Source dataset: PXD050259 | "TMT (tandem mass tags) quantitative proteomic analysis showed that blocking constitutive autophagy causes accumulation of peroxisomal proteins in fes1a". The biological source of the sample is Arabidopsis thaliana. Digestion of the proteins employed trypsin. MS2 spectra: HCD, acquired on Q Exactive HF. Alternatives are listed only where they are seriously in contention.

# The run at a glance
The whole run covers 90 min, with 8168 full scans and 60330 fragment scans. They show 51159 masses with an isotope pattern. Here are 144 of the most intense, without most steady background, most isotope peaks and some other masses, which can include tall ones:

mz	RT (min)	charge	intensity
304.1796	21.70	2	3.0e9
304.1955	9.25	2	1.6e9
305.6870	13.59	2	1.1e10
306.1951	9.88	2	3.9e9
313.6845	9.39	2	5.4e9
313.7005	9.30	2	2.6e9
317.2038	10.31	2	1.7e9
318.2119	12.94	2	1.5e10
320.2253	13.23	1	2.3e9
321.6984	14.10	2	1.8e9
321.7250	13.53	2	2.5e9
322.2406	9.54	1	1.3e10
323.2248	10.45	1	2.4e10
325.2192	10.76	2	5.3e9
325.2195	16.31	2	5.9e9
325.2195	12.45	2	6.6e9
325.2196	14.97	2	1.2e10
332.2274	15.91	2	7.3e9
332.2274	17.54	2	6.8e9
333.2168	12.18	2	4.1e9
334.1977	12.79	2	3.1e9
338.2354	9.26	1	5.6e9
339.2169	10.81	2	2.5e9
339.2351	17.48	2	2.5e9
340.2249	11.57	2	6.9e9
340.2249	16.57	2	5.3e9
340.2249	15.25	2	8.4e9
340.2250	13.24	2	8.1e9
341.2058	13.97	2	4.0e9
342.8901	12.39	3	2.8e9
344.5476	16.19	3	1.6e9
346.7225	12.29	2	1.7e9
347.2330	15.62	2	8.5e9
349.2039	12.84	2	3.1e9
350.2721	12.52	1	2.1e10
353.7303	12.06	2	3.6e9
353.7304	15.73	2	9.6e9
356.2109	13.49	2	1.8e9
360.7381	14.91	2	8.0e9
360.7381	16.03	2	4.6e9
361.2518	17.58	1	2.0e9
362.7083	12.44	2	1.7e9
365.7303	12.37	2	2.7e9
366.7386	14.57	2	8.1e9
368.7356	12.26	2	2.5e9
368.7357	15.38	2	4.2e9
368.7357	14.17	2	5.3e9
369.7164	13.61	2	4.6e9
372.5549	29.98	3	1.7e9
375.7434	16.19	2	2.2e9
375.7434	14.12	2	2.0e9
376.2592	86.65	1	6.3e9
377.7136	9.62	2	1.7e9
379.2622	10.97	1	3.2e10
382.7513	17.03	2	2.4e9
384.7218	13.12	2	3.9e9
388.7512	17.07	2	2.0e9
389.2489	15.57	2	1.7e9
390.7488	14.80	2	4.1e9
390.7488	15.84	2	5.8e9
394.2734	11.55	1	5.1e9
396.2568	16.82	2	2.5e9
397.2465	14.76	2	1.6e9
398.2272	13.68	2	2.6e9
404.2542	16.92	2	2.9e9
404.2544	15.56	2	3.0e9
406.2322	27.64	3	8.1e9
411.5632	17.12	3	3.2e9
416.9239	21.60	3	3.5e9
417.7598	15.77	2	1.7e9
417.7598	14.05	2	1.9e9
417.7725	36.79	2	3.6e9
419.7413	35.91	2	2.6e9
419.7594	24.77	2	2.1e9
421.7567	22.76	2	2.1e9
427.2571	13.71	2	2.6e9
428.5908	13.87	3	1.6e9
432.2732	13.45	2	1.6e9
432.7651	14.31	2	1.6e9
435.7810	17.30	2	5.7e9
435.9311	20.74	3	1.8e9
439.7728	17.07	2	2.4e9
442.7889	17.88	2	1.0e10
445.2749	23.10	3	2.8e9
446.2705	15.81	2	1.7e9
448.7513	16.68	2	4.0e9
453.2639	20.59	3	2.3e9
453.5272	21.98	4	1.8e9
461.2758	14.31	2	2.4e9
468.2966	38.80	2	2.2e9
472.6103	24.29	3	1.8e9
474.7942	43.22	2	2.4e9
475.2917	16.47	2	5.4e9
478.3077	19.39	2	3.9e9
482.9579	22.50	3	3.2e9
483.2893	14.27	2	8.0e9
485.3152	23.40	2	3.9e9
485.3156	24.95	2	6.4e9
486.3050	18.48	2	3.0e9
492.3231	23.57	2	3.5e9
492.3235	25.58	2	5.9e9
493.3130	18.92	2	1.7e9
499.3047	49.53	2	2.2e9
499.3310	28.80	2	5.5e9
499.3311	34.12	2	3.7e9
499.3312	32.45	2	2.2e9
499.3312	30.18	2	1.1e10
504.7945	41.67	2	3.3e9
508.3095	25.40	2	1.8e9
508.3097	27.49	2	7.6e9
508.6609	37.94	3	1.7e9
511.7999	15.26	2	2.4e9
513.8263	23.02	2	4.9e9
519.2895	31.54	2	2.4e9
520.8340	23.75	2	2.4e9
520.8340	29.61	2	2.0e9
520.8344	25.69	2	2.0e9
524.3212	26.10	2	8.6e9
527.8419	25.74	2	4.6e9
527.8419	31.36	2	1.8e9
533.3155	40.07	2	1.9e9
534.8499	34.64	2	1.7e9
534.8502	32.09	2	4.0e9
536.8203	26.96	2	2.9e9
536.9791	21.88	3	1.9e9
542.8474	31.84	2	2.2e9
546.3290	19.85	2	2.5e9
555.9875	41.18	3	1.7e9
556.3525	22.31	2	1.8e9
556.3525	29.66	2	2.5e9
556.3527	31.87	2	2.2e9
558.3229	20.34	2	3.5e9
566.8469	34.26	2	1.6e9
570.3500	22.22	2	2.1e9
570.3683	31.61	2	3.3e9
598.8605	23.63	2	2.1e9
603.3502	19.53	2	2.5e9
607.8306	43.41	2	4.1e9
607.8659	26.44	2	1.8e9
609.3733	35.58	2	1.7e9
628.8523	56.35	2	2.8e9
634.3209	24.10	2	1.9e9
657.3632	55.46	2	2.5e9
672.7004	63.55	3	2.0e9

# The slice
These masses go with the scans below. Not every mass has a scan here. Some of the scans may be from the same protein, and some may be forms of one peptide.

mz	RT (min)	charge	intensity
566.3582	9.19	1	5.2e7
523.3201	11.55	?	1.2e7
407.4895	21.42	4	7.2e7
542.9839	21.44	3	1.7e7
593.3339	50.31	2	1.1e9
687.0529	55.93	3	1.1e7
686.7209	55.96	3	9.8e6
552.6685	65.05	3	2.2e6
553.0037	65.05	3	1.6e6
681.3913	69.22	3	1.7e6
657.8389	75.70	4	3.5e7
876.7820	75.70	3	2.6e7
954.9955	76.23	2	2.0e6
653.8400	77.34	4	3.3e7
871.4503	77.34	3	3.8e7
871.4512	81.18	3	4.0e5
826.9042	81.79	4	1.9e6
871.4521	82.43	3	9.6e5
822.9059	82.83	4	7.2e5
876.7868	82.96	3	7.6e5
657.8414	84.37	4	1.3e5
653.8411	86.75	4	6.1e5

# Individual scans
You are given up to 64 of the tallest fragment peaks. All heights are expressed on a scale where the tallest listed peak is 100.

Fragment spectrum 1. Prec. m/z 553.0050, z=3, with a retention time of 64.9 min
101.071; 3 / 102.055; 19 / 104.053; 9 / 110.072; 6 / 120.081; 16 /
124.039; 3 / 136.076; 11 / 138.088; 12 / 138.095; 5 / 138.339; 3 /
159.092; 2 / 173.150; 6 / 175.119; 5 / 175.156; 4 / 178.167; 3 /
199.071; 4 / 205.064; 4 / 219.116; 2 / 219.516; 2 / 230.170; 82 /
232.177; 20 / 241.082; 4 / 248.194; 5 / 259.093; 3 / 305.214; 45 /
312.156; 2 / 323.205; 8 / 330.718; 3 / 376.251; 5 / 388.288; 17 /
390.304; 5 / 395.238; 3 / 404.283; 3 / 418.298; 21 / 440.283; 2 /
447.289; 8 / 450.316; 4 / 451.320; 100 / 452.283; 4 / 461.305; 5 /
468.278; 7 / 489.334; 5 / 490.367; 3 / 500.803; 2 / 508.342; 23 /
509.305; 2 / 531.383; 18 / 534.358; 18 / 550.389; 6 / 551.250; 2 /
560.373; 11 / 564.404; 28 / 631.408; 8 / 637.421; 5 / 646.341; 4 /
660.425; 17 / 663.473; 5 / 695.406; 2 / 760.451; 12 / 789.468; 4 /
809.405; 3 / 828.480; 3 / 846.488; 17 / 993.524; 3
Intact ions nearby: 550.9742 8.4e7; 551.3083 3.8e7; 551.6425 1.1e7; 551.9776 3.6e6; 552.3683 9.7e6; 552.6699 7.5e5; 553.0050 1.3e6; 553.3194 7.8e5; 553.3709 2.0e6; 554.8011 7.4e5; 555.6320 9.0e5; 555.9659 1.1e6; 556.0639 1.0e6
Identified fragments:
| m/z | ion |
|---|---|
| 451.320 | y1 |
| 564.404 | y2 |
| 663.473 | y3 |
| 418.298 | b1 |
| 531.383 | b2 |
| 660.425 | b3 |
| 789.468 | b4 |
| 846.488 | b5 |
| 993.524 | b6 |
| 828.480 | b5-18 |
| 390.304 | a1 |
| 102.055 | imm(E) |
| 104.053 | imm(M) |
| 305.214 | intact tag |
Best candidate: [+304.2071]-LIEEGM[+15.9949]VLK[+304.2071] selected as M+1
ID confidence: 0.99
Other candidates: none
Protein: Maf-like protein (AXX17_At5g40670, A0A178UED0)

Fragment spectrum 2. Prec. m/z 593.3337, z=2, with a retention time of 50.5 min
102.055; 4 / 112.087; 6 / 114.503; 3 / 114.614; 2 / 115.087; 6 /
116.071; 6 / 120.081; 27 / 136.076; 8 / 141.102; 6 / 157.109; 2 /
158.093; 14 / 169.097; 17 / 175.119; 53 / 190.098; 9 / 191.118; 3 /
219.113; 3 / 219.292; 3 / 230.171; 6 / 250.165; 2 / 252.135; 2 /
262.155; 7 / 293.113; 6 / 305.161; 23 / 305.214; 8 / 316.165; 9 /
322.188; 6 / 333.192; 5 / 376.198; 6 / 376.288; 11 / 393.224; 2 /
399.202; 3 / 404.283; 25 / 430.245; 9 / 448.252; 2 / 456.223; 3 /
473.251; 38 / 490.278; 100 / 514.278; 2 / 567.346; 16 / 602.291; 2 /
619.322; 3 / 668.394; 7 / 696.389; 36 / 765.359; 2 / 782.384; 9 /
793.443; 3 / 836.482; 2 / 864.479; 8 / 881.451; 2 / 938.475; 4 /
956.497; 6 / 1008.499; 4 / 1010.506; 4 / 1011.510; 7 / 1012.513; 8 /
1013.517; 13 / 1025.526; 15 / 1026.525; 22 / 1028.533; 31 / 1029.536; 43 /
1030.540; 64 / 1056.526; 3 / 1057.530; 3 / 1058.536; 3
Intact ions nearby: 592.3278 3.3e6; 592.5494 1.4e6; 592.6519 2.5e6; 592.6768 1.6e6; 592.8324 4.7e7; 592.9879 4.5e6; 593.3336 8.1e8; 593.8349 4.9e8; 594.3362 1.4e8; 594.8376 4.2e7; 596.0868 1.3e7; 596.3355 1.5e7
Identified fragments:
| m/z | ion |
|---|---|
| 175.119 | y1 |
| 322.188 | y2 |
| 393.224 | y3 |
| 490.278 | y4 |
| 619.322 | y5 |
| 782.384 | y6 |
| 404.283 | b1 |
| 567.346 | b2 |
| 696.389 | b3 |
| 793.443 | b4 |
| 864.479 | b5 |
| 157.109 | y1-18 |
| 158.093 | y1-17 |
| 305.161 | y2-17 |
| 376.198 | y3-17 |
| 473.251 | y4-17 |
| 602.291 | y5-17 |
| 765.359 | y6-17 |
| 376.288 | a1 |
| 668.394 | a3 |
| 836.482 | a5 |
| 141.102 | internal PA-28 |
| 169.097 | internal PA |
| 191.118 | internal AF-28 |
| 219.113 | internal AF |
| 293.113 | internal YE |
| 316.165 | internal PAF |
| 102.055 | imm(E) |
| 112.087 | imm(R-17) |
| 120.081 | imm(F) |
| 136.076 | imm(Y) |
| 305.214 | intact tag |
Best candidate: [+304.2071]-VYEPAFR
ID confidence: 0.99
Other candidates: none
Protein: 31 kDa ribonucleoprotein, chloroplastic (CP31A, Q04836)

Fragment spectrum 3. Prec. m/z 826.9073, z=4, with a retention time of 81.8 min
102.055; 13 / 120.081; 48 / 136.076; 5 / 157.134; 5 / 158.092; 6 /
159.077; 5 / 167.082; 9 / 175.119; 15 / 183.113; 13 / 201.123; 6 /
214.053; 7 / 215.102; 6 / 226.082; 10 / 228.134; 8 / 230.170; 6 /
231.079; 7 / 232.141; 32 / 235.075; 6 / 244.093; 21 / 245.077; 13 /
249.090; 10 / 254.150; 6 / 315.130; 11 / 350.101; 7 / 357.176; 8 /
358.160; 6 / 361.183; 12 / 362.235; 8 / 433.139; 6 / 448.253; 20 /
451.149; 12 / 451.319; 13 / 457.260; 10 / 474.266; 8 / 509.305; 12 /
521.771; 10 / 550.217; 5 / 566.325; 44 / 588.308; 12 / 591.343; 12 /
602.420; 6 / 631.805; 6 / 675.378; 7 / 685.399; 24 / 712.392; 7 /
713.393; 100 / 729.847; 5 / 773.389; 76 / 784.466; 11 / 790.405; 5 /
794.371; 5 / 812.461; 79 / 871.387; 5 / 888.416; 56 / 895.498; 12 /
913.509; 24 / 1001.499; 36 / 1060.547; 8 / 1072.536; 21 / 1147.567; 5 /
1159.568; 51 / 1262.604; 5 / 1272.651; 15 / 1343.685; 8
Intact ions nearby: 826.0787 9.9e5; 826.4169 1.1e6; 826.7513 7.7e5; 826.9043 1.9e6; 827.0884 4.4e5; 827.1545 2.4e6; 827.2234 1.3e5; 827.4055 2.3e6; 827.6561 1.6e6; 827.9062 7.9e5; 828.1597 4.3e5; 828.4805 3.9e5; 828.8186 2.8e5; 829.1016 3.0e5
Identified fragments:
| m/z | ion |
|---|---|
| 175.119 | y1 |
| 232.141 | y2 |
| 361.183 | y3 |
| 474.266 | y4 |
| 588.308 | y5 |
| 773.389 | y7 |
| 888.416 | y8 |
| 1001.499 | y9 |
| 1072.536 | y10 |
| 1159.568 | y11 |
| 1272.651 | y12 |
| 1343.685 | y13 |
| 362.235 | b1 |
| 509.305 | b2 |
| 566.325 | b3 |
| 713.393 | b4 |
| 812.461 | b5 |
| 913.509 | b6 |
| 1060.547 | b7 |
| 1147.567 | b8 |
| 1262.604 | b9 |
| 158.092 | y1-17 |
| 871.387 | y8-17 |
| 895.498 | b6-18 |
| 685.399 | a4 |
| 784.466 | a5 |
| 159.077 | internal SA |
| 183.113 | internal VT-18 |
| 201.123 | internal VT |
| 215.102 | internal DV |
| 226.082 | internal NE-18 |
| 228.134 | internal LN |
| 231.079 | internal TM[+15.9949]-18 |
| 235.075 | internal M[+15.9949]S |
| 244.093 | internal NE |
| 245.077 | internal DE |
| 249.090 | internal TM[+15.9949] |
| 315.130 | internal NEA |
| 350.101 | internal M[+15.9949]SD |
| 357.176 | internal ELN |
| 358.160 | internal DEL |
| 451.149 | internal TM[+15.9949]SD |
| 102.055 | imm(E) |
| 120.081 | imm(F) |
Best candidate: [+304.2071]-GFGFVTM[+15.9949]SDVDELNEAISALDGQNLEGR
ID confidence: 0.99
Other candidates: none
Protein: 31 kDa ribonucleoprotein, chloroplastic (CP31A, Q04836)

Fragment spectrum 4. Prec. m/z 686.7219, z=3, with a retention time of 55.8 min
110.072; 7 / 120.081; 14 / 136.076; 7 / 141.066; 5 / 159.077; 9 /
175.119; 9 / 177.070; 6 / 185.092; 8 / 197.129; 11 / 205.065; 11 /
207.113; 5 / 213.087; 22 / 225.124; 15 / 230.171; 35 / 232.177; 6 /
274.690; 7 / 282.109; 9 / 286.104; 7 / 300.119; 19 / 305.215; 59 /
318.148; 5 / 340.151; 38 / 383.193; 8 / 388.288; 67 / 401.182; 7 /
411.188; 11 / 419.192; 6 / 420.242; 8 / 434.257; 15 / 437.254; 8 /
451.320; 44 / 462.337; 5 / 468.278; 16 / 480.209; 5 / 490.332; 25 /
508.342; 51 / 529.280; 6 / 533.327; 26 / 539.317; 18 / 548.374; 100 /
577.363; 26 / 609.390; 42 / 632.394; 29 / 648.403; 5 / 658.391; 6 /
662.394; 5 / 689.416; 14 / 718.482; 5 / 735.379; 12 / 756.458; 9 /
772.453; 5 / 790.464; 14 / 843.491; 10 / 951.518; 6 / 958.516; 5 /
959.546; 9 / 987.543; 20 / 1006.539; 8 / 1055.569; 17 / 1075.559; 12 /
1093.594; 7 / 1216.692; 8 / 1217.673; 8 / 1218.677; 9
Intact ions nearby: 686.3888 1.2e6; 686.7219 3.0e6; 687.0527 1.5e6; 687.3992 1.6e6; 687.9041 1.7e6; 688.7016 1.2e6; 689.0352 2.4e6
Identified fragments:
| m/z | ion |
|---|---|
| 451.320 | y1 |
| 548.374 | y2 |
| 274.690 | y2^2 |
| 718.482 | y4 |
| 434.257 | b1 |
| 533.327 | b2 |
| 632.394 | b3 |
| 689.416 | b4 |
| 790.464 | b5 |
| 1006.539 | b7 |
| 772.453 | b5-18 |
| 1075.559 | b8-18 |
| 318.148 | internal M[+15.9949]GL |
| 305.215 | intact tag |
Best candidate: [+304.2071]-EVVGTTDSVM[+15.9949]GLPK[+304.2071] selected as M+1
ID confidence: 0.99
Other candidates: none
Protein: Maf-like protein (AXX17_At5g40670, A0A178UED0)

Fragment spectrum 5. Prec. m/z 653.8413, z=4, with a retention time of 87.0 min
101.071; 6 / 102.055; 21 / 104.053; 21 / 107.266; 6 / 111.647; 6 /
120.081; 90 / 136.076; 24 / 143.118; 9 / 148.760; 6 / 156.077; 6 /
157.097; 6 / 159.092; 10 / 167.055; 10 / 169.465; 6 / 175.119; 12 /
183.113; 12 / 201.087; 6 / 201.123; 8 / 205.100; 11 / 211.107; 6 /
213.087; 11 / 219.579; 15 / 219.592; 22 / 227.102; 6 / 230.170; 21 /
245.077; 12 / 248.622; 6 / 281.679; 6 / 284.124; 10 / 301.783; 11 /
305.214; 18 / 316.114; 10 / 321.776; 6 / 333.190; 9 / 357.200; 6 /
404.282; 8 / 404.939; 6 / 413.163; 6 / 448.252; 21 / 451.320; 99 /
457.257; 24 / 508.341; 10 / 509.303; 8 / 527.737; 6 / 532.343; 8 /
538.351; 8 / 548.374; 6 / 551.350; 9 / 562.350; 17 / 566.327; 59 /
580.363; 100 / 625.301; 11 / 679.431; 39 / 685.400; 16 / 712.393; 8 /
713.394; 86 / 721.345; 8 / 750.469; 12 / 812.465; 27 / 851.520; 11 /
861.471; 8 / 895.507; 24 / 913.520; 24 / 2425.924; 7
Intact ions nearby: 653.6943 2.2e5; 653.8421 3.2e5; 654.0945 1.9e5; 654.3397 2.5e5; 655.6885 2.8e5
Identified fragments:
| m/z | ion |
|---|---|
| 451.320 | y1 |
| 580.363 | y2 |
| 679.431 | y3 |
| 750.469 | y4 |
| 851.520 | y5 |
| 509.303 | b2 |
| 566.327 | b3 |
| 713.394 | b4 |
| 812.465 | b5 |
| 562.350 | y2-18 |
| 281.679 | y2-18^2 |
| 895.507 | b6-18 |
| 685.400 | a4 |
| 183.113 | internal VT-18 |
| 201.087 | internal EA |
| 201.123 | internal VT |
| 245.077 | internal DE |
| 316.114 | internal DEA |
| 102.055 | imm(E) |
| 104.053 | imm(M) |
| 120.081 | imm(F) |
| 305.214 | intact tag |
Best candidate: [+304.2071]-GFGFVTMSSVDEAETAVEK[+304.2071]
ID confidence: 0.99
Other candidates: none
Protein: 31 kDa ribonucleoprotein, chloroplastic (CP31A, Q04836)

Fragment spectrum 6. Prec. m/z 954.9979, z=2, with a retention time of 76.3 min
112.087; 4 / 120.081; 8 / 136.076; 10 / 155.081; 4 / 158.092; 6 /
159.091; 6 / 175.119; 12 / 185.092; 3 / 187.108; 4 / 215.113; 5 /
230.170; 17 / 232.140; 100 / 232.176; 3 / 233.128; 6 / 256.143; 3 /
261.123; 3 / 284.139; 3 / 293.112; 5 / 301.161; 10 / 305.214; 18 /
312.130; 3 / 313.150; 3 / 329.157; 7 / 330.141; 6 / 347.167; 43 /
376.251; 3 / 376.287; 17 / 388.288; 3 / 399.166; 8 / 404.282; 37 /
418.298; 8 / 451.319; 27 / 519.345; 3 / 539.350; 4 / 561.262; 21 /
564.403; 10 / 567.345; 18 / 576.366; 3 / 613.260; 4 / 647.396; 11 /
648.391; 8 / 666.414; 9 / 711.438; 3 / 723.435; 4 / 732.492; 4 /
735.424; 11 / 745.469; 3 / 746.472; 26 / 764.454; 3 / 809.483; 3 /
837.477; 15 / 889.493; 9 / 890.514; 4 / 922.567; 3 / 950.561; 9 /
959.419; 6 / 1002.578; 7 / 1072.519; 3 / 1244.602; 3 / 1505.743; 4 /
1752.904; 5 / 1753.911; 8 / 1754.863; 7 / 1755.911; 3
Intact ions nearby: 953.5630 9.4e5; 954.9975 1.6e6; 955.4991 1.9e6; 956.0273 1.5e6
Identified fragments:
| m/z | ion |
|---|---|
| 175.119 | y1 |
| 232.140 | y2 |
| 347.167 | y3 |
| 561.262 | y5 |
| 959.419 | y8 |
| 404.282 | b1 |
| 567.345 | b2 |
| 666.414 | b3 |
| 723.435 | b4 |
| 837.477 | b5 |
| 950.561 | b6 |
| 158.092 | y1-17 |
| 215.113 | y2-17 |
| 329.157 | y3-18 |
| 330.141 | y3-17 |
| 376.287 | a1 |
| 539.350 | a2 |
| 809.483 | a5 |
| 922.567 | a6 |
| 256.143 | internal PW-28 |
| 284.139 | internal PW |
| 399.166 | internal PWD |
| 613.260 | internal PWDVD |
| 112.087 | imm(R-17) |
| 136.076 | imm(Y) |
| 159.091 | imm(W) |
| 305.214 | intact tag |
Best candidate: [+304.2071]-VYVGNLPWDVDN[+0.9840]GR
ID confidence: 0.99
Other candidates: none
Protein: 31 kDa ribonucleoprotein, chloroplastic (CP31A, Q04836)

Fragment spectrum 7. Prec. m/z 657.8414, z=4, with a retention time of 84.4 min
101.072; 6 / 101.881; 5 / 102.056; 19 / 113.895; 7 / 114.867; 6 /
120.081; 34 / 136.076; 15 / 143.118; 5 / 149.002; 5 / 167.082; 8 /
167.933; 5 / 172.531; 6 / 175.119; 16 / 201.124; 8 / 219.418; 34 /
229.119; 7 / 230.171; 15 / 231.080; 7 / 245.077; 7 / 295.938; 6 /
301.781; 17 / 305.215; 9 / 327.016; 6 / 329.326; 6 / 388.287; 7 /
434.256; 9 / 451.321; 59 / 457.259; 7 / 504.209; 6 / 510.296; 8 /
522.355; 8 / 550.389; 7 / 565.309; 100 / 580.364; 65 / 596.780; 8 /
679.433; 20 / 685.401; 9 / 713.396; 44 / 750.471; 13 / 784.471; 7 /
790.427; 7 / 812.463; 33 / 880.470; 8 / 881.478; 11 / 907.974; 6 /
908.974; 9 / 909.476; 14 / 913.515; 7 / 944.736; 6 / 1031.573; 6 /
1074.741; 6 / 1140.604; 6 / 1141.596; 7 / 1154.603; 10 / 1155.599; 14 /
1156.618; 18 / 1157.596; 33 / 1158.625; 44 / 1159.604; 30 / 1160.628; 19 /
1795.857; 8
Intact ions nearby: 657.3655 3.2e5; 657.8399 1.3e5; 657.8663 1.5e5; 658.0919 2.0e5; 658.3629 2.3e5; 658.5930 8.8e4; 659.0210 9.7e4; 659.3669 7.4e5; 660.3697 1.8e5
Compared with scan 5, this peptide measures about 16.00 Da heavier. Recurring here: that scan's b4, b5, y1, y2, y3 and y4.
Identified fragments:
| m/z | ion |
|---|---|
| 451.321 | y1 |
| 580.364 | y2 |
| 679.433 | y3 |
| 750.471 | y4 |
| 713.396 | b4 |
| 812.463 | b5 |
| 913.515 | b6 |
| 685.401 | a4 |
| 784.471 | a5 |
| 102.056 | imm(E) |
| 120.081 | imm(F) |
| 305.215 | intact tag |
Best candidate: [+304.2071]-GFGFVTM[+15.9949]SSVDEAETAVEK[+304.2071]
ID confidence: 0.90
Other candidates: none
Protein: 31 kDa ribonucleoprotein, chloroplastic (CP31A, Q04836)

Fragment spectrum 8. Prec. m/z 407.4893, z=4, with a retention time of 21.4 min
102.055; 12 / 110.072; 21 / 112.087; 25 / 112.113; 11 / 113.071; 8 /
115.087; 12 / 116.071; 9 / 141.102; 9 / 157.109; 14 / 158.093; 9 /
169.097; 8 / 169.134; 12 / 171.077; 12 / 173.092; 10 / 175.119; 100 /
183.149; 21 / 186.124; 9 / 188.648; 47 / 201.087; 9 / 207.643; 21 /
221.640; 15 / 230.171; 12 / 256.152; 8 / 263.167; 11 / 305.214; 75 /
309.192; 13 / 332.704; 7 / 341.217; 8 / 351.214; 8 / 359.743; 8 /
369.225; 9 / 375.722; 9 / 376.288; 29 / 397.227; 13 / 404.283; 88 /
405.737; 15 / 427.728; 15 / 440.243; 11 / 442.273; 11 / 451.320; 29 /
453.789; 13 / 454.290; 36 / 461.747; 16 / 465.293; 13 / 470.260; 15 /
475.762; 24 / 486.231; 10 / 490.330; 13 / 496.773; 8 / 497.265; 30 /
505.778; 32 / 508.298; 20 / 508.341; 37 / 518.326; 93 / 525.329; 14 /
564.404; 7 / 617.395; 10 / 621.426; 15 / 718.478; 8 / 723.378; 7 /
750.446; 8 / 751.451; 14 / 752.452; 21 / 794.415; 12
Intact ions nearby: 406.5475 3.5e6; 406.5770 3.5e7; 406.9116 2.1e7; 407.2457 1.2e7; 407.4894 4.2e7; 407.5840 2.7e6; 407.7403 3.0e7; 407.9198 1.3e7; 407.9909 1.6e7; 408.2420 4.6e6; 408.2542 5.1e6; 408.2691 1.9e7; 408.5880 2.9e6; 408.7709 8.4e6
Identified fragments:
| m/z | ion |
|---|---|
| 175.119 | y1 |
| 525.329 | y4 |
| 263.167 | y4^2 |
| 341.217 | y5^2 |
| 405.737 | y6^2 |
| 470.260 | y7^2 |
| 505.778 | y8^2 |
| 404.283 | b1 |
| 518.326 | b2 |
| 617.395 | b3 |
| 157.109 | y1-18 |
| 158.093 | y1-17 |
| 508.298 | y4-17 |
| 332.704 | y5-17^2 |
| 397.227 | y6-17^2 |
| 461.747 | y7-17^2 |
| 496.773 | y8-18^2 |
| 497.265 | y8-17^2 |
| 376.288 | a1 |
| 490.330 | a2 |
| 173.092 | internal AE-28 |
| 201.087 | internal AE |
| 351.214 | internal RPP |
| 486.231 | internal AEER |
| 102.055 | imm(E) |
| 112.087 | imm(R-17) |
| 305.214 | intact tag |
Best candidate: [+304.2071]-VNVAEERPPRR
ID confidence: 0.99
Other candidates: none
Protein: 31 kDa ribonucleoprotein, chloroplastic (CP31A, Q04836)

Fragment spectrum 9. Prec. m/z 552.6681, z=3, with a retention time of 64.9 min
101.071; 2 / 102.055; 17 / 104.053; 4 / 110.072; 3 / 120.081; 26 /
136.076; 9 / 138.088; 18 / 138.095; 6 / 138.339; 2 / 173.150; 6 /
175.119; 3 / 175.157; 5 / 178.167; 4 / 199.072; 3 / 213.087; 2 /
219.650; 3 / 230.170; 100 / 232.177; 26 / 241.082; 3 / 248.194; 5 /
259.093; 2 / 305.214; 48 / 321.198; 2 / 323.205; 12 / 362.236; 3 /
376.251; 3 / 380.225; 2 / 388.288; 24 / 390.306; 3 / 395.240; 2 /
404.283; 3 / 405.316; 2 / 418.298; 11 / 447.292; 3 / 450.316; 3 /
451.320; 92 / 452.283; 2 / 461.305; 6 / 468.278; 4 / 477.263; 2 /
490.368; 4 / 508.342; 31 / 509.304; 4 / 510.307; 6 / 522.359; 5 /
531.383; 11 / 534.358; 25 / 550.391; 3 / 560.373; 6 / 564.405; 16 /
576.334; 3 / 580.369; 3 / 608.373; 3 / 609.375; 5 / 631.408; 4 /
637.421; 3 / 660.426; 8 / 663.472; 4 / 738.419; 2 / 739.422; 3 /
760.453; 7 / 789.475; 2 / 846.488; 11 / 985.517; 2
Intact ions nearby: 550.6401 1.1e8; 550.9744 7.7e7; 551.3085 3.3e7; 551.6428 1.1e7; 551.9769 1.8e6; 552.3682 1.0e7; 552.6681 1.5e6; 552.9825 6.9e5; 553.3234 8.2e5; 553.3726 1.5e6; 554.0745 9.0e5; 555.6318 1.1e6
Identified fragments:
| m/z | ion |
|---|---|
| 451.320 | y1 |
| 564.405 | y2 |
| 663.472 | y3 |
| 418.298 | b1 |
| 531.383 | b2 |
| 660.426 | b3 |
| 789.475 | b4 |
| 846.488 | b5 |
| 390.306 | a1 |
| 102.055 | imm(E) |
| 104.053 | imm(M) |
| 305.214 | intact tag |
Best candidate: [+304.2071]-LIEEGM[+15.9949]VLK[+304.2071]
ID confidence: 0.99
Other candidates: none
Protein: Maf-like protein (AXX17_At5g40670, A0A178UED0)

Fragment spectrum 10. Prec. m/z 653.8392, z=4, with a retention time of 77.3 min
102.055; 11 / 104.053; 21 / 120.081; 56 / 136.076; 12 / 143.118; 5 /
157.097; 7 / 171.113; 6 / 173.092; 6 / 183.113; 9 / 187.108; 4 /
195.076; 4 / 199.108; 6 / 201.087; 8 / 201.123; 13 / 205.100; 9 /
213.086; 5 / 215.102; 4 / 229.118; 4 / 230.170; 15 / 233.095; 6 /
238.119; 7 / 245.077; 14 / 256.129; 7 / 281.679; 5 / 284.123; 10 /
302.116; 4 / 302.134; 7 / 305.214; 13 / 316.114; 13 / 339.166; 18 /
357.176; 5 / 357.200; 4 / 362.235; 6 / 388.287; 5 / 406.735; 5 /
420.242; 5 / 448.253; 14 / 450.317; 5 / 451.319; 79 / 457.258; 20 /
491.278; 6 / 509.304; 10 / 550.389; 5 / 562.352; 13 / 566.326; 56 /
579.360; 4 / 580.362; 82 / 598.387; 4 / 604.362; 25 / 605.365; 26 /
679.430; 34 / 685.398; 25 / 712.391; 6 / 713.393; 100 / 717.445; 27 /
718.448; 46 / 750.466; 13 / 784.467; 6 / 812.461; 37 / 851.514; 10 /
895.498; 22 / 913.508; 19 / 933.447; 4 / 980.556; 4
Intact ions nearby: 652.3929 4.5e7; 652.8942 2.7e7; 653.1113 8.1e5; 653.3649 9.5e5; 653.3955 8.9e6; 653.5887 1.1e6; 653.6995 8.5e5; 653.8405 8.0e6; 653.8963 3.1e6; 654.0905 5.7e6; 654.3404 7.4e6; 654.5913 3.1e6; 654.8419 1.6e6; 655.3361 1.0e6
Same precursor as scan 5, but 10 min earlier. The peaks in common include scan 5's b3, b4, b5, y1, y2, y3, y4 and y5.
Identified fragments:
| m/z | ion |
|---|---|
| 451.319 | y1 |
| 580.362 | y2 |
| 679.430 | y3 |
| 750.466 | y4 |
| 851.514 | y5 |
| 980.556 | y6 |
| 362.235 | b1 |
| 509.304 | b2 |
| 566.326 | b3 |
| 713.393 | b4 |
| 812.461 | b5 |
| 913.508 | b6 |
| 562.352 | y2-18 |
| 281.679 | y2-18^2 |
| 895.498 | b6-18 |
| 685.398 | a4 |
| 784.467 | a5 |
| 143.118 | internal AV-28 |
| 171.113 | internal AV |
| 173.092 | internal TA |
| 183.113 | internal VT-18 |
| 187.108 | internal SV |
| 201.087 | internal EA |
| 201.123 | internal VT |
| 205.100 | internal TM-28 |
| 215.102 | internal VD |
| 229.118 | internal VE |
| 233.095 | internal TM |
| 245.077 | internal DE |
| 284.123 | internal SVD-18 |
| 302.134 | internal SVD |
| 316.114 | internal DEA |
| 102.055 | imm(E) |
| 104.053 | imm(M) |
| 120.081 | imm(F) |
| 305.214 | intact tag |
Best candidate: [+304.2071]-GFGFVTMSSVDEAETAVEK[+304.2071]
ID confidence: 0.99
Other candidates: none
Protein: 31 kDa ribonucleoprotein, chloroplastic (CP31A, Q04836)

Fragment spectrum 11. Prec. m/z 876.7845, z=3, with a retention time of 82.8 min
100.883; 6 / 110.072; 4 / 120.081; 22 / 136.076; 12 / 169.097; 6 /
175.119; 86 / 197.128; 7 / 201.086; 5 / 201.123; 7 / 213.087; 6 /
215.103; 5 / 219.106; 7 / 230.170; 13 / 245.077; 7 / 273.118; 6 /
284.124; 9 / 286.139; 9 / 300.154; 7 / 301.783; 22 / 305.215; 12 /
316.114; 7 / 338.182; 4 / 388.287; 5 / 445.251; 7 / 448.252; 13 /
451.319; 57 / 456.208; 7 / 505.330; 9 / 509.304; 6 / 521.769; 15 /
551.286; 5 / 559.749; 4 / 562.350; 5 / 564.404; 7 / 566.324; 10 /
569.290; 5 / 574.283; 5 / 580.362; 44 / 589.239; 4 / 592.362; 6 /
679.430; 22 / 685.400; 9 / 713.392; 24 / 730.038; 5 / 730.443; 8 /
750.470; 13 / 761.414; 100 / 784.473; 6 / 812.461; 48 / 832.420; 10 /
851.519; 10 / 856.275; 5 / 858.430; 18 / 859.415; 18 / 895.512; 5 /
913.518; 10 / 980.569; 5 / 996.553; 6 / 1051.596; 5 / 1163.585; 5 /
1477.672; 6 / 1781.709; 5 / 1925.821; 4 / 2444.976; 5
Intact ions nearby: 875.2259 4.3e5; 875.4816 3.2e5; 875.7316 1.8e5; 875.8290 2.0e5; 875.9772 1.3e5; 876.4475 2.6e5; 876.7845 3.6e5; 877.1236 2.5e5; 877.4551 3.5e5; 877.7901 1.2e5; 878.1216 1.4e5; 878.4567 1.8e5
Same neutral mass as scan 7, at another charge, but 2 min earlier. Shared peaks include that scan's b4, b5, b6, y1, y2, y3 and y4.
Identified fragments:
| m/z | ion |
|---|---|
| 451.319 | y1 |
| 580.362 | y2 |
| 679.430 | y3 |
| 750.470 | y4 |
| 851.519 | y5 |
| 1051.596 | y7 |
| 509.304 | b2 |
| 566.324 | b3 |
| 713.392 | b4 |
| 812.461 | b5 |
| 913.518 | b6 |
| 562.350 | y2-18 |
| 685.400 | a4 |
| 300.154 | internal AVE |
| 316.114 | internal DEA |
| 120.081 | imm(F) |
| 305.215 | intact tag |
Best candidate: [+304.2071]-GFGFVTM[+15.9949]SSVDEAETAVEK[+304.2071]
ID confidence: 0.99
Other candidates: none
Protein: 31 kDa ribonucleoprotein, chloroplastic (CP31A, Q04836)

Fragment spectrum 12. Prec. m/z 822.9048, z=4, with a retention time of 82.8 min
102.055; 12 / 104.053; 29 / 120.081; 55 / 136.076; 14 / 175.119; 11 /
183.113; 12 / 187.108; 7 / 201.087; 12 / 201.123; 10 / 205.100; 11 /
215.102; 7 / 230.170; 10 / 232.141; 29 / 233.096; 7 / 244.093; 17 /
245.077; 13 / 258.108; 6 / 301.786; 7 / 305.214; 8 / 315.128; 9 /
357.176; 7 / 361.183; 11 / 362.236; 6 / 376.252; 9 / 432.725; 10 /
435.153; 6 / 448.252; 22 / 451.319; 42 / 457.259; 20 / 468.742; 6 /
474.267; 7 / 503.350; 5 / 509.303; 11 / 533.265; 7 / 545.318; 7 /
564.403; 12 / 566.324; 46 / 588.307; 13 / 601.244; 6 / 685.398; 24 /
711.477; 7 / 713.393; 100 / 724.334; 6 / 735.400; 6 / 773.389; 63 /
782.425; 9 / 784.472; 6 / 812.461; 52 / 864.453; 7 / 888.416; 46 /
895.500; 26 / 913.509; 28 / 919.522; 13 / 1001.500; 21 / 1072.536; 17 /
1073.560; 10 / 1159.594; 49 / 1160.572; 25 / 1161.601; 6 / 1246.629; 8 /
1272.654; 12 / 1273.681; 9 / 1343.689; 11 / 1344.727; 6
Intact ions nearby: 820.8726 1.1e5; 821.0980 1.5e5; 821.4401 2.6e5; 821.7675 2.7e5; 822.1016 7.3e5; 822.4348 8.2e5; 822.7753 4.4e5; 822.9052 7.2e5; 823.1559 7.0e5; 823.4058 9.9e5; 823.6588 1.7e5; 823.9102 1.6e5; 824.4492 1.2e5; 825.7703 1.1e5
Compared with scan 3, the neutral mass is about 16.01 Da lighter. Shared peaks include that scan's y4, y5, y7, y8, y9, y10, y12 and y13.
Identified fragments:
| m/z | ion |
|---|---|
| 175.119 | y1 |
| 232.141 | y2 |
| 361.183 | y3 |
| 474.267 | y4 |
| 588.307 | y5 |
| 773.389 | y7 |
| 888.416 | y8 |
| 1001.500 | y9 |
| 1072.536 | y10 |
| 1272.654 | y12 |
| 1343.689 | y13 |
| 362.236 | b1 |
| 509.303 | b2 |
| 566.324 | b3 |
| 713.393 | b4 |
| 812.461 | b5 |
| 913.509 | b6 |
| 895.500 | b6-18 |
| 685.398 | a4 |
| 784.472 | a5 |
| 183.113 | internal VT-18 |
| 187.108 | internal DV-28 |
| 201.087 | internal EA |
| 201.123 | internal VT |
| 205.100 | internal TM-28 |
| 215.102 | internal DV |
| 233.096 | internal TM |
| 244.093 | internal NE |
| 245.077 | internal DE |
| 315.128 | internal NEA |
| 357.176 | internal ELN |
| 435.153 | internal TMSD |
| 102.055 | imm(E) |
| 104.053 | imm(M) |
| 120.081 | imm(F) |
| 305.214 | intact tag |
Best candidate: [+304.2071]-GFGFVTMSDVDELNEAISALDGQNLEGR
ID confidence: 0.99
Other candidates: none
Protein: 31 kDa ribonucleoprotein, chloroplastic (CP31A, Q04836)

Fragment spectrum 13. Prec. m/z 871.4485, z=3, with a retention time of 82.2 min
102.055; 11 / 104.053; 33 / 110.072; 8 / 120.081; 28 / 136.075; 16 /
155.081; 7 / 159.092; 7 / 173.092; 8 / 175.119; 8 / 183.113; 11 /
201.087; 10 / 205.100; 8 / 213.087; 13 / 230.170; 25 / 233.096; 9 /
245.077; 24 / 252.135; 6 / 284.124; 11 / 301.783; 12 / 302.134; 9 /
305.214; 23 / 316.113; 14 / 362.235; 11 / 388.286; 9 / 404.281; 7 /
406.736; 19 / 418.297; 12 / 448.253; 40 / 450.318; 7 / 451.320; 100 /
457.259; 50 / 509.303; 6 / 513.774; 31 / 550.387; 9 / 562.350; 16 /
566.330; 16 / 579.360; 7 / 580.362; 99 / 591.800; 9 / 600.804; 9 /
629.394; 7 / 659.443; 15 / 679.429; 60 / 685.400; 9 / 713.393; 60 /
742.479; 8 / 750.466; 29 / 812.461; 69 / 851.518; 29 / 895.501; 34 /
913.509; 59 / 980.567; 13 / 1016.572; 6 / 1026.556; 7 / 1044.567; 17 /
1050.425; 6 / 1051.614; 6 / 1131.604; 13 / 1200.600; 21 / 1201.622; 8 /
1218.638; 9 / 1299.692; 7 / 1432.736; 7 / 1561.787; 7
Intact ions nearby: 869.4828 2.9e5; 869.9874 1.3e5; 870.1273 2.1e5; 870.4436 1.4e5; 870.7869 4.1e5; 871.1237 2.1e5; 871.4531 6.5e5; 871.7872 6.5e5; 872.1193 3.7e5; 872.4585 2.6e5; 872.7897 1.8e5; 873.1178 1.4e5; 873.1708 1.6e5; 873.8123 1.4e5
The same neutral mass as scan 10, in a different charge state, but 5 min later. Shared peaks include scan 10's b5, b6, y1, y2, y3, y4, y5 and y6.
Identified fragments:
| m/z | ion |
|---|---|
| 451.320 | y1 |
| 580.362 | y2 |
| 679.429 | y3 |
| 750.466 | y4 |
| 851.518 | y5 |
| 980.567 | y6 |
| 1051.614 | y7 |
| 362.235 | b1 |
| 509.303 | b2 |
| 566.330 | b3 |
| 713.393 | b4 |
| 812.461 | b5 |
| 913.509 | b6 |
| 1044.567 | b7 |
| 562.350 | y2-18 |
| 895.501 | b6-18 |
| 1026.556 | b7-18 |
| 1200.600 | b9-18 |
| 1299.692 | b10-18 |
| 685.400 | a4 |
| 155.081 | internal TA-18 |
| 173.092 | internal TA |
| 201.087 | internal EA |
| 205.100 | internal TM-28 |
| 233.096 | internal TM |
| 245.077 | internal DE |
| 284.124 | internal SVD-18 |
| 302.134 | internal SVD |
| 316.113 | internal DEA |
| 102.055 | imm(E) |
| 104.053 | imm(M) |
| 120.081 | imm(F) |
| 305.214 | intact tag |
Best candidate: [+304.2071]-GFGFVTMSSVDEAETAVEK[+304.2071]
ID confidence: 0.99
Other candidates: none
Protein: 31 kDa ribonucleoprotein, chloroplastic (CP31A, Q04836)

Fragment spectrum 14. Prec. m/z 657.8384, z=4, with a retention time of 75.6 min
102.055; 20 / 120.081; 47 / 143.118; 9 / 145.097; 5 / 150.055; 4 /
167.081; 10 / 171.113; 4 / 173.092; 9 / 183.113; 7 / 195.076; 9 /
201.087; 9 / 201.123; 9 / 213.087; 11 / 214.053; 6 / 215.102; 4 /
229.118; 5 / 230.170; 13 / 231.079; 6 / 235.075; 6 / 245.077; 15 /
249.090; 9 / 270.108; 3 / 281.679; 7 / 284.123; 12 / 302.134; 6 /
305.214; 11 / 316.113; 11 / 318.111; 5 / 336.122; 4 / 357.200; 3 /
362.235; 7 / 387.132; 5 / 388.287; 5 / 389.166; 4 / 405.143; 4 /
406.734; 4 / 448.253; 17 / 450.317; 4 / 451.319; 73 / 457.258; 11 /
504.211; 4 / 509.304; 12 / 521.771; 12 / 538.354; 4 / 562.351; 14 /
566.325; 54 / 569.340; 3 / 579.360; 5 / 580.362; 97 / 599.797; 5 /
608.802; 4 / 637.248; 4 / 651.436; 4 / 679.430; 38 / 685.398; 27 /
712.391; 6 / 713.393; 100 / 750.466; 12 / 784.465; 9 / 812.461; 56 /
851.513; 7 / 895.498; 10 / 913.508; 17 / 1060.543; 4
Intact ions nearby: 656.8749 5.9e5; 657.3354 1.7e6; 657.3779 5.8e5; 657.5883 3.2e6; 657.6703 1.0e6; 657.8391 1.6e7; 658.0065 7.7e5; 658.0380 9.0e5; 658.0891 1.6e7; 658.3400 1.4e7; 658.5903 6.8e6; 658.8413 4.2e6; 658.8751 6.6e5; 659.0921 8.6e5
The same neutral mass as scan 11, at another charge, but 7 min earlier. The peaks in common include scan 11's b4, b5, b6, y1, y2, y3, y4 and y5.
Identified fragments:
| m/z | ion |
|---|---|
| 451.319 | y1 |
| 580.362 | y2 |
| 679.430 | y3 |
| 750.466 | y4 |
| 851.513 | y5 |
| 362.235 | b1 |
| 509.304 | b2 |
| 566.325 | b3 |
| 713.393 | b4 |
| 812.461 | b5 |
| 913.508 | b6 |
| 1060.543 | b7 |
| 562.351 | y2-18 |
| 281.679 | y2-18^2 |
| 895.498 | b6-18 |
| 685.398 | a4 |
| 784.465 | a5 |
| 143.118 | internal AV-28 |
| 145.097 | internal TA-28 |
| 171.113 | internal AV |
| 173.092 | internal TA |
| 183.113 | internal VT-18 |
| 201.087 | internal EA |
| 201.123 | internal VT |
| 215.102 | internal VD |
| 229.118 | internal VE |
| 231.079 | internal TM[+15.9949]-18 |
| 235.075 | internal M[+15.9949]S |
| 245.077 | internal DE |
| 249.090 | internal TM[+15.9949] |
| 284.123 | internal SVD-18 |
| 302.134 | internal SVD |
| 316.113 | internal DEA |
| 318.111 | internal TM[+15.9949]S-18 |
| 336.122 | internal TM[+15.9949]S |
| 389.166 | internal SSVD |
| 102.055 | imm(E) |
| 120.081 | imm(F) |
| 305.214 | intact tag |
Best candidate: [+304.2071]-GFGFVTM[+15.9949]SSVDEAETAVEK[+304.2071]
ID confidence: 0.99
Other candidates: none
Protein: 31 kDa ribonucleoprotein, chloroplastic (CP31A, Q04836)

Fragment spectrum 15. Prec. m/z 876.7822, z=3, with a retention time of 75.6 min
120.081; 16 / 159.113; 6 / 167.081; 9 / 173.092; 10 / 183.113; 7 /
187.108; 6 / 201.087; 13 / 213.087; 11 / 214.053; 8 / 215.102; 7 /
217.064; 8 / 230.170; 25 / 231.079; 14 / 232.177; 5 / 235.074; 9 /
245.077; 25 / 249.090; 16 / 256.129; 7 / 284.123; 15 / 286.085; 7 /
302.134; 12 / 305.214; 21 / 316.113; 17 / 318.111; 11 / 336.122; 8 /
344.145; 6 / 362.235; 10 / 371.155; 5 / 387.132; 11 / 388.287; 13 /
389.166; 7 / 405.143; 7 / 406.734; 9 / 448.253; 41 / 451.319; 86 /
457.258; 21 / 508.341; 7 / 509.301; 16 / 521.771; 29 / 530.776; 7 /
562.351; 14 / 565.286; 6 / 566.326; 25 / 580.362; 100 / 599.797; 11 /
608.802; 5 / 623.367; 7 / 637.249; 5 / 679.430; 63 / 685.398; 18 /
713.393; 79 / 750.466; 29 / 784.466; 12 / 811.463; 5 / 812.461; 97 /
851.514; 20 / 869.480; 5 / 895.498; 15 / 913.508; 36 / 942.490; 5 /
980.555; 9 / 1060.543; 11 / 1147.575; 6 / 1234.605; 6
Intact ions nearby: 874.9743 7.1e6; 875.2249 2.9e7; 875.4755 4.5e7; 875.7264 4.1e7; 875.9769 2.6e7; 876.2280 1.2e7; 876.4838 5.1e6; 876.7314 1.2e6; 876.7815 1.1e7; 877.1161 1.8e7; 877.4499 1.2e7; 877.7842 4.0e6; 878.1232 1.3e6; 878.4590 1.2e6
The same neutral mass as scan 14, in a different charge state and at about the same time. Recurring here: scan 14's b5, b6, b7, y1, y2, y3, y4 and y5.
Identified fragments:
| m/z | ion |
|---|---|
| 451.319 | y1 |
| 580.362 | y2 |
| 679.430 | y3 |
| 750.466 | y4 |
| 851.514 | y5 |
| 980.555 | y6 |
| 362.235 | b1 |
| 509.301 | b2 |
| 566.326 | b3 |
| 713.393 | b4 |
| 812.461 | b5 |
| 913.508 | b6 |
| 1060.543 | b7 |
| 1147.575 | b8 |
| 1234.605 | b9 |
| 562.351 | y2-18 |
| 895.498 | b6-18 |
| 685.398 | a4 |
| 784.466 | a5 |
| 159.113 | internal SV-28 |
| 173.092 | internal TA |
| 187.108 | internal SV |
| 201.087 | internal EA |
| 215.102 | internal VD |
| 217.064 | internal M[+15.9949]S-18 |
| 231.079 | internal TM[+15.9949]-18 |
| 235.074 | internal M[+15.9949]S |
| 245.077 | internal DE |
| 249.090 | internal TM[+15.9949] |
| 284.123 | internal SVD-18 |
| 302.134 | internal SVD |
| 316.113 | internal DEA |
| 318.111 | internal TM[+15.9949]S-18 |
| 336.122 | internal TM[+15.9949]S |
| 344.145 | internal VDE |
| 389.166 | internal SSVD |
| 120.081 | imm(F) |
| 305.214 | intact tag |
Best candidate: [+304.2071]-GFGFVTM[+15.9949]SSVDEAETAVEK[+304.2071]
ID confidence: 0.99
Other candidates: none
Protein: 31 kDa ribonucleoprotein, chloroplastic (CP31A, Q04836)

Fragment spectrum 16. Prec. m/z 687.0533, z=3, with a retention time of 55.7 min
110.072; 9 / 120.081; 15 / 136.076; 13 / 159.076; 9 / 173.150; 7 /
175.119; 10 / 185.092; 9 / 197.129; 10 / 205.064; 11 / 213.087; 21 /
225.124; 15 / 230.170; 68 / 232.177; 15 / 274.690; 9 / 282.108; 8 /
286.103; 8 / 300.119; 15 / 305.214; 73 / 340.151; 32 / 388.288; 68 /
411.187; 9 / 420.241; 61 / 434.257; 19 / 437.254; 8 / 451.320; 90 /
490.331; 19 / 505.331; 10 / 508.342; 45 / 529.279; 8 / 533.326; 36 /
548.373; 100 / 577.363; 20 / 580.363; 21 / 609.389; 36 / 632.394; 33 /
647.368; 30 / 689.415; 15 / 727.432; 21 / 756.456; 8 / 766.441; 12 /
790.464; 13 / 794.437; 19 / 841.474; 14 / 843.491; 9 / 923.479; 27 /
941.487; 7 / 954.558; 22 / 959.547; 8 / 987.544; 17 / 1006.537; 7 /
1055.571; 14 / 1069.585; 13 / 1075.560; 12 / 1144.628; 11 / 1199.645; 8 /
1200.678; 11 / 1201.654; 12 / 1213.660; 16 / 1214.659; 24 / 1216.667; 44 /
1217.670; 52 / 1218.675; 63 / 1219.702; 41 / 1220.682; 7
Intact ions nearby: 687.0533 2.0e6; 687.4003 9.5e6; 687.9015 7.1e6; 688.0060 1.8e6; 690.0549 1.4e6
Identified fragments:
| m/z | ion |
|---|---|
| 451.320 | y1 |
| 548.373 | y2 |
| 274.690 | y2^2 |
| 434.257 | b1 |
| 533.326 | b2 |
| 632.394 | b3 |
| 689.415 | b4 |
| 790.464 | b5 |
| 1006.537 | b7 |
| 1075.560 | b8-18 |
| 505.331 | a2 |
| 305.214 | intact tag |
Best candidate: [+304.2071]-EVVGTTDSVM[+15.9949]GLPK[+304.2071] selected as M+2
ID confidence: 0.99
Other candidates: none
Protein: Maf-like protein (AXX17_At5g40670, A0A178UED0)

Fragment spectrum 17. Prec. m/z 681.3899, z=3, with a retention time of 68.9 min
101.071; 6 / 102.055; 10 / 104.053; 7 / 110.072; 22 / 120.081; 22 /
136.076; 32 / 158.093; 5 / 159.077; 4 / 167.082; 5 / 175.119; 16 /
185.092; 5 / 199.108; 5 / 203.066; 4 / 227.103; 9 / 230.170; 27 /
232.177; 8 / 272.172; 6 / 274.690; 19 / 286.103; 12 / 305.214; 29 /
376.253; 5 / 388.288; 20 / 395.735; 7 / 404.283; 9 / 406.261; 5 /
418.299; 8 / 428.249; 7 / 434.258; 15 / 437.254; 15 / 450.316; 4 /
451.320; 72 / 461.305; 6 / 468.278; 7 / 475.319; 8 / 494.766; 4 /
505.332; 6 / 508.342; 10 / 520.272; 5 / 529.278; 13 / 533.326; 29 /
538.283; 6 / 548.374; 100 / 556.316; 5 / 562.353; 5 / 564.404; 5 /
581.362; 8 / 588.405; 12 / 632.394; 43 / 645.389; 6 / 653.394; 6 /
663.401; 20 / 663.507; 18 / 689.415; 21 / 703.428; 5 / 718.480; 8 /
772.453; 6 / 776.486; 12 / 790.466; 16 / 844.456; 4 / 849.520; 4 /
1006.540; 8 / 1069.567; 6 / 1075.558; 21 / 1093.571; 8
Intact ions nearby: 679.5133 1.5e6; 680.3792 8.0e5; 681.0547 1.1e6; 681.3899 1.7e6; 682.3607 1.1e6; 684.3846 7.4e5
Identified fragments:
| m/z | ion |
|---|---|
| 451.320 | y1 |
| 548.374 | y2 |
| 274.690 | y2^2 |
| 718.480 | y4 |
| 849.520 | y5 |
| 434.258 | b1 |
| 533.326 | b2 |
| 632.394 | b3 |
| 689.415 | b4 |
| 790.466 | b5 |
| 1006.540 | b7 |
| 1093.571 | b8 |
| 772.453 | b5-18 |
| 1075.558 | b8-18 |
| 406.261 | a1 |
| 505.332 | a2 |
| 159.077 | internal GT |
| 203.066 | internal DS |
| 102.055 | imm(E) |
| 104.053 | imm(M) |
| 305.214 | intact tag |
Best candidate: [+304.2071]-EVVGTTDSVMGLPK[+304.2071] selected as M+1
ID confidence: 0.99
Other candidates: none
Protein: Maf-like protein (AXX17_At5g40670, A0A178UED0)

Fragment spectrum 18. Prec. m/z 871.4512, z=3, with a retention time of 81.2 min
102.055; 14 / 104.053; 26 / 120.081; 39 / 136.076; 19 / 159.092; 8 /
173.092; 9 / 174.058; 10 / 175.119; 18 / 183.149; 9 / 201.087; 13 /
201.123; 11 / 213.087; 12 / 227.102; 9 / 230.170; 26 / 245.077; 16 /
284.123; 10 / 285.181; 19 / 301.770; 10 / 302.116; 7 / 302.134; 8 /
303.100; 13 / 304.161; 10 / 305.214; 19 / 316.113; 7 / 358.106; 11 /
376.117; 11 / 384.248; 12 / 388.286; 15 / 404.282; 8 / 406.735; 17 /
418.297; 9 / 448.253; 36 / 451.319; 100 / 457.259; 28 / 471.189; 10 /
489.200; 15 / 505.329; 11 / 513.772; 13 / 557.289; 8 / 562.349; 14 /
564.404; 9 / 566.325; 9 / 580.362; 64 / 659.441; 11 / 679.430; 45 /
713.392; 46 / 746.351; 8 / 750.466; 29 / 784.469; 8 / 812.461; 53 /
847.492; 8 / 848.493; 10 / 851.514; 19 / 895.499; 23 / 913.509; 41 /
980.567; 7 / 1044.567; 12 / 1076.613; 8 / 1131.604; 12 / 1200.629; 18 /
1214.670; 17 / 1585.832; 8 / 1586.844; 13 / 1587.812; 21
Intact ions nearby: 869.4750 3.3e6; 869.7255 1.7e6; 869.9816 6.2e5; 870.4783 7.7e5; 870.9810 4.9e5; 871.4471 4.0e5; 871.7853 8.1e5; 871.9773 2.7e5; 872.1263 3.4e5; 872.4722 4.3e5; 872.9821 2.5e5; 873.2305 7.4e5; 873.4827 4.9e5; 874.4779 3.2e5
Same neutral mass as scan 10, at another charge, but 4 min later. The peaks in common include that scan's b4, b5, b6, y1, y2, y3, y4 and y5.
Identified fragments:
| m/z | ion |
|---|---|
| 451.319 | y1 |
| 580.362 | y2 |
| 679.430 | y3 |
| 750.466 | y4 |
| 851.514 | y5 |
| 566.325 | b3 |
| 713.392 | b4 |
| 812.461 | b5 |
| 913.509 | b6 |
| 562.349 | y2-18 |
| 895.499 | b6-18 |
| 784.469 | a5 |
| 173.092 | internal TA |
| 201.087 | internal EA |
| 201.123 | internal VT |
| 245.077 | internal DE |
| 284.123 | internal SVD-18 |
| 302.134 | internal SVD |
| 316.113 | internal DEA |
| 102.055 | imm(E) |
| 104.053 | imm(M) |
| 120.081 | imm(F) |
| 305.214 | intact tag |
Best candidate: [+304.2071]-GFGFVTMSSVDEAETAVEK[+304.2071]
ID confidence: 0.99
Other candidates: none
Protein: 31 kDa ribonucleoprotein, chloroplastic (CP31A, Q04836)

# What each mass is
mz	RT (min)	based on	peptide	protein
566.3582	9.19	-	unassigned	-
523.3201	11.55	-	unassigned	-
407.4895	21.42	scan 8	[+304.2071]-VNVAEERPPRR	CP31A
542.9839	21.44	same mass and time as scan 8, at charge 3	[+304.2071]-VNVAEERPPRR	CP31A
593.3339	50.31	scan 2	[+304.2071]-VYEPAFR	CP31A
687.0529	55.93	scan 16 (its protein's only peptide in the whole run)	[+304.2071]-EVVGTTDSVM[+15.9949]GLPK[+304.2071] selected as M+2	Maf-like protein (A0A178UED0) (rests on one peptide)
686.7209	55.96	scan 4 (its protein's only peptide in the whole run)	[+304.2071]-EVVGTTDSVM[+15.9949]GLPK[+304.2071] selected as M+1	Maf-like protein (A0A178UED0) (rests on one peptide)
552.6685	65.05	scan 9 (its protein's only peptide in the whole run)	[+304.2071]-LIEEGM[+15.9949]VLK[+304.2071]	Maf-like protein (A0A178UED0) (rests on one peptide)
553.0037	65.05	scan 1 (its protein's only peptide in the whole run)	[+304.2071]-LIEEGM[+15.9949]VLK[+304.2071] selected as M+1	Maf-like protein (A0A178UED0) (rests on one peptide)
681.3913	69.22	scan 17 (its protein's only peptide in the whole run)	[+304.2071]-EVVGTTDSVMGLPK[+304.2071] selected as M+1	Maf-like protein (A0A178UED0) (rests on one peptide)
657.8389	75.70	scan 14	[+304.2071]-GFGFVTM[+15.9949]SSVDEAETAVEK[+304.2071]	CP31A
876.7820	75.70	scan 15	[+304.2071]-GFGFVTM[+15.9949]SSVDEAETAVEK[+304.2071]	CP31A
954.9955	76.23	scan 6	[+304.2071]-VYVGNLPWDVDN[+0.9840]GR	CP31A
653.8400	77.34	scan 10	[+304.2071]-GFGFVTMSSVDEAETAVEK[+304.2071]	CP31A
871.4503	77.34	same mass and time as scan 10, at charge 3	[+304.2071]-GFGFVTMSSVDEAETAVEK[+304.2071]	CP31A
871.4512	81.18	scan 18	[+304.2071]-GFGFVTMSSVDEAETAVEK[+304.2071]	CP31A
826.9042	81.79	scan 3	[+304.2071]-GFGFVTM[+15.9949]SDVDELNEAISALDGQNLEGR	CP31A
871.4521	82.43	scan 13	[+304.2071]-GFGFVTMSSVDEAETAVEK[+304.2071]	CP31A
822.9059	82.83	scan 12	[+304.2071]-GFGFVTMSDVDELNEAISALDGQNLEGR	CP31A
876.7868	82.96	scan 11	[+304.2071]-GFGFVTM[+15.9949]SSVDEAETAVEK[+304.2071]	CP31A
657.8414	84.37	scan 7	[+304.2071]-GFGFVTM[+15.9949]SSVDEAETAVEK[+304.2071]	CP31A
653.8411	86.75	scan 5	[+304.2071]-GFGFVTMSSVDEAETAVEK[+304.2071]	CP31A

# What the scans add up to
- Scans 1, 4, 9, 16 and 17: 2 peptides of Maf-like protein (AXX17_At5g40670, A0A178UED0). These scans cover residues 180-188 and 206-219 of its 233 residues.
- Scans 2, 3, 5, 6, 7, 8, 10, 11, 12, 13, 14, 15 and 18: 5 peptides of 31 kDa ribonucleoprotein, chloroplastic (CP31A, Q04836). These scans cover residues 192-210, 239-259, 286-313 and 317-327 of its 329 residues.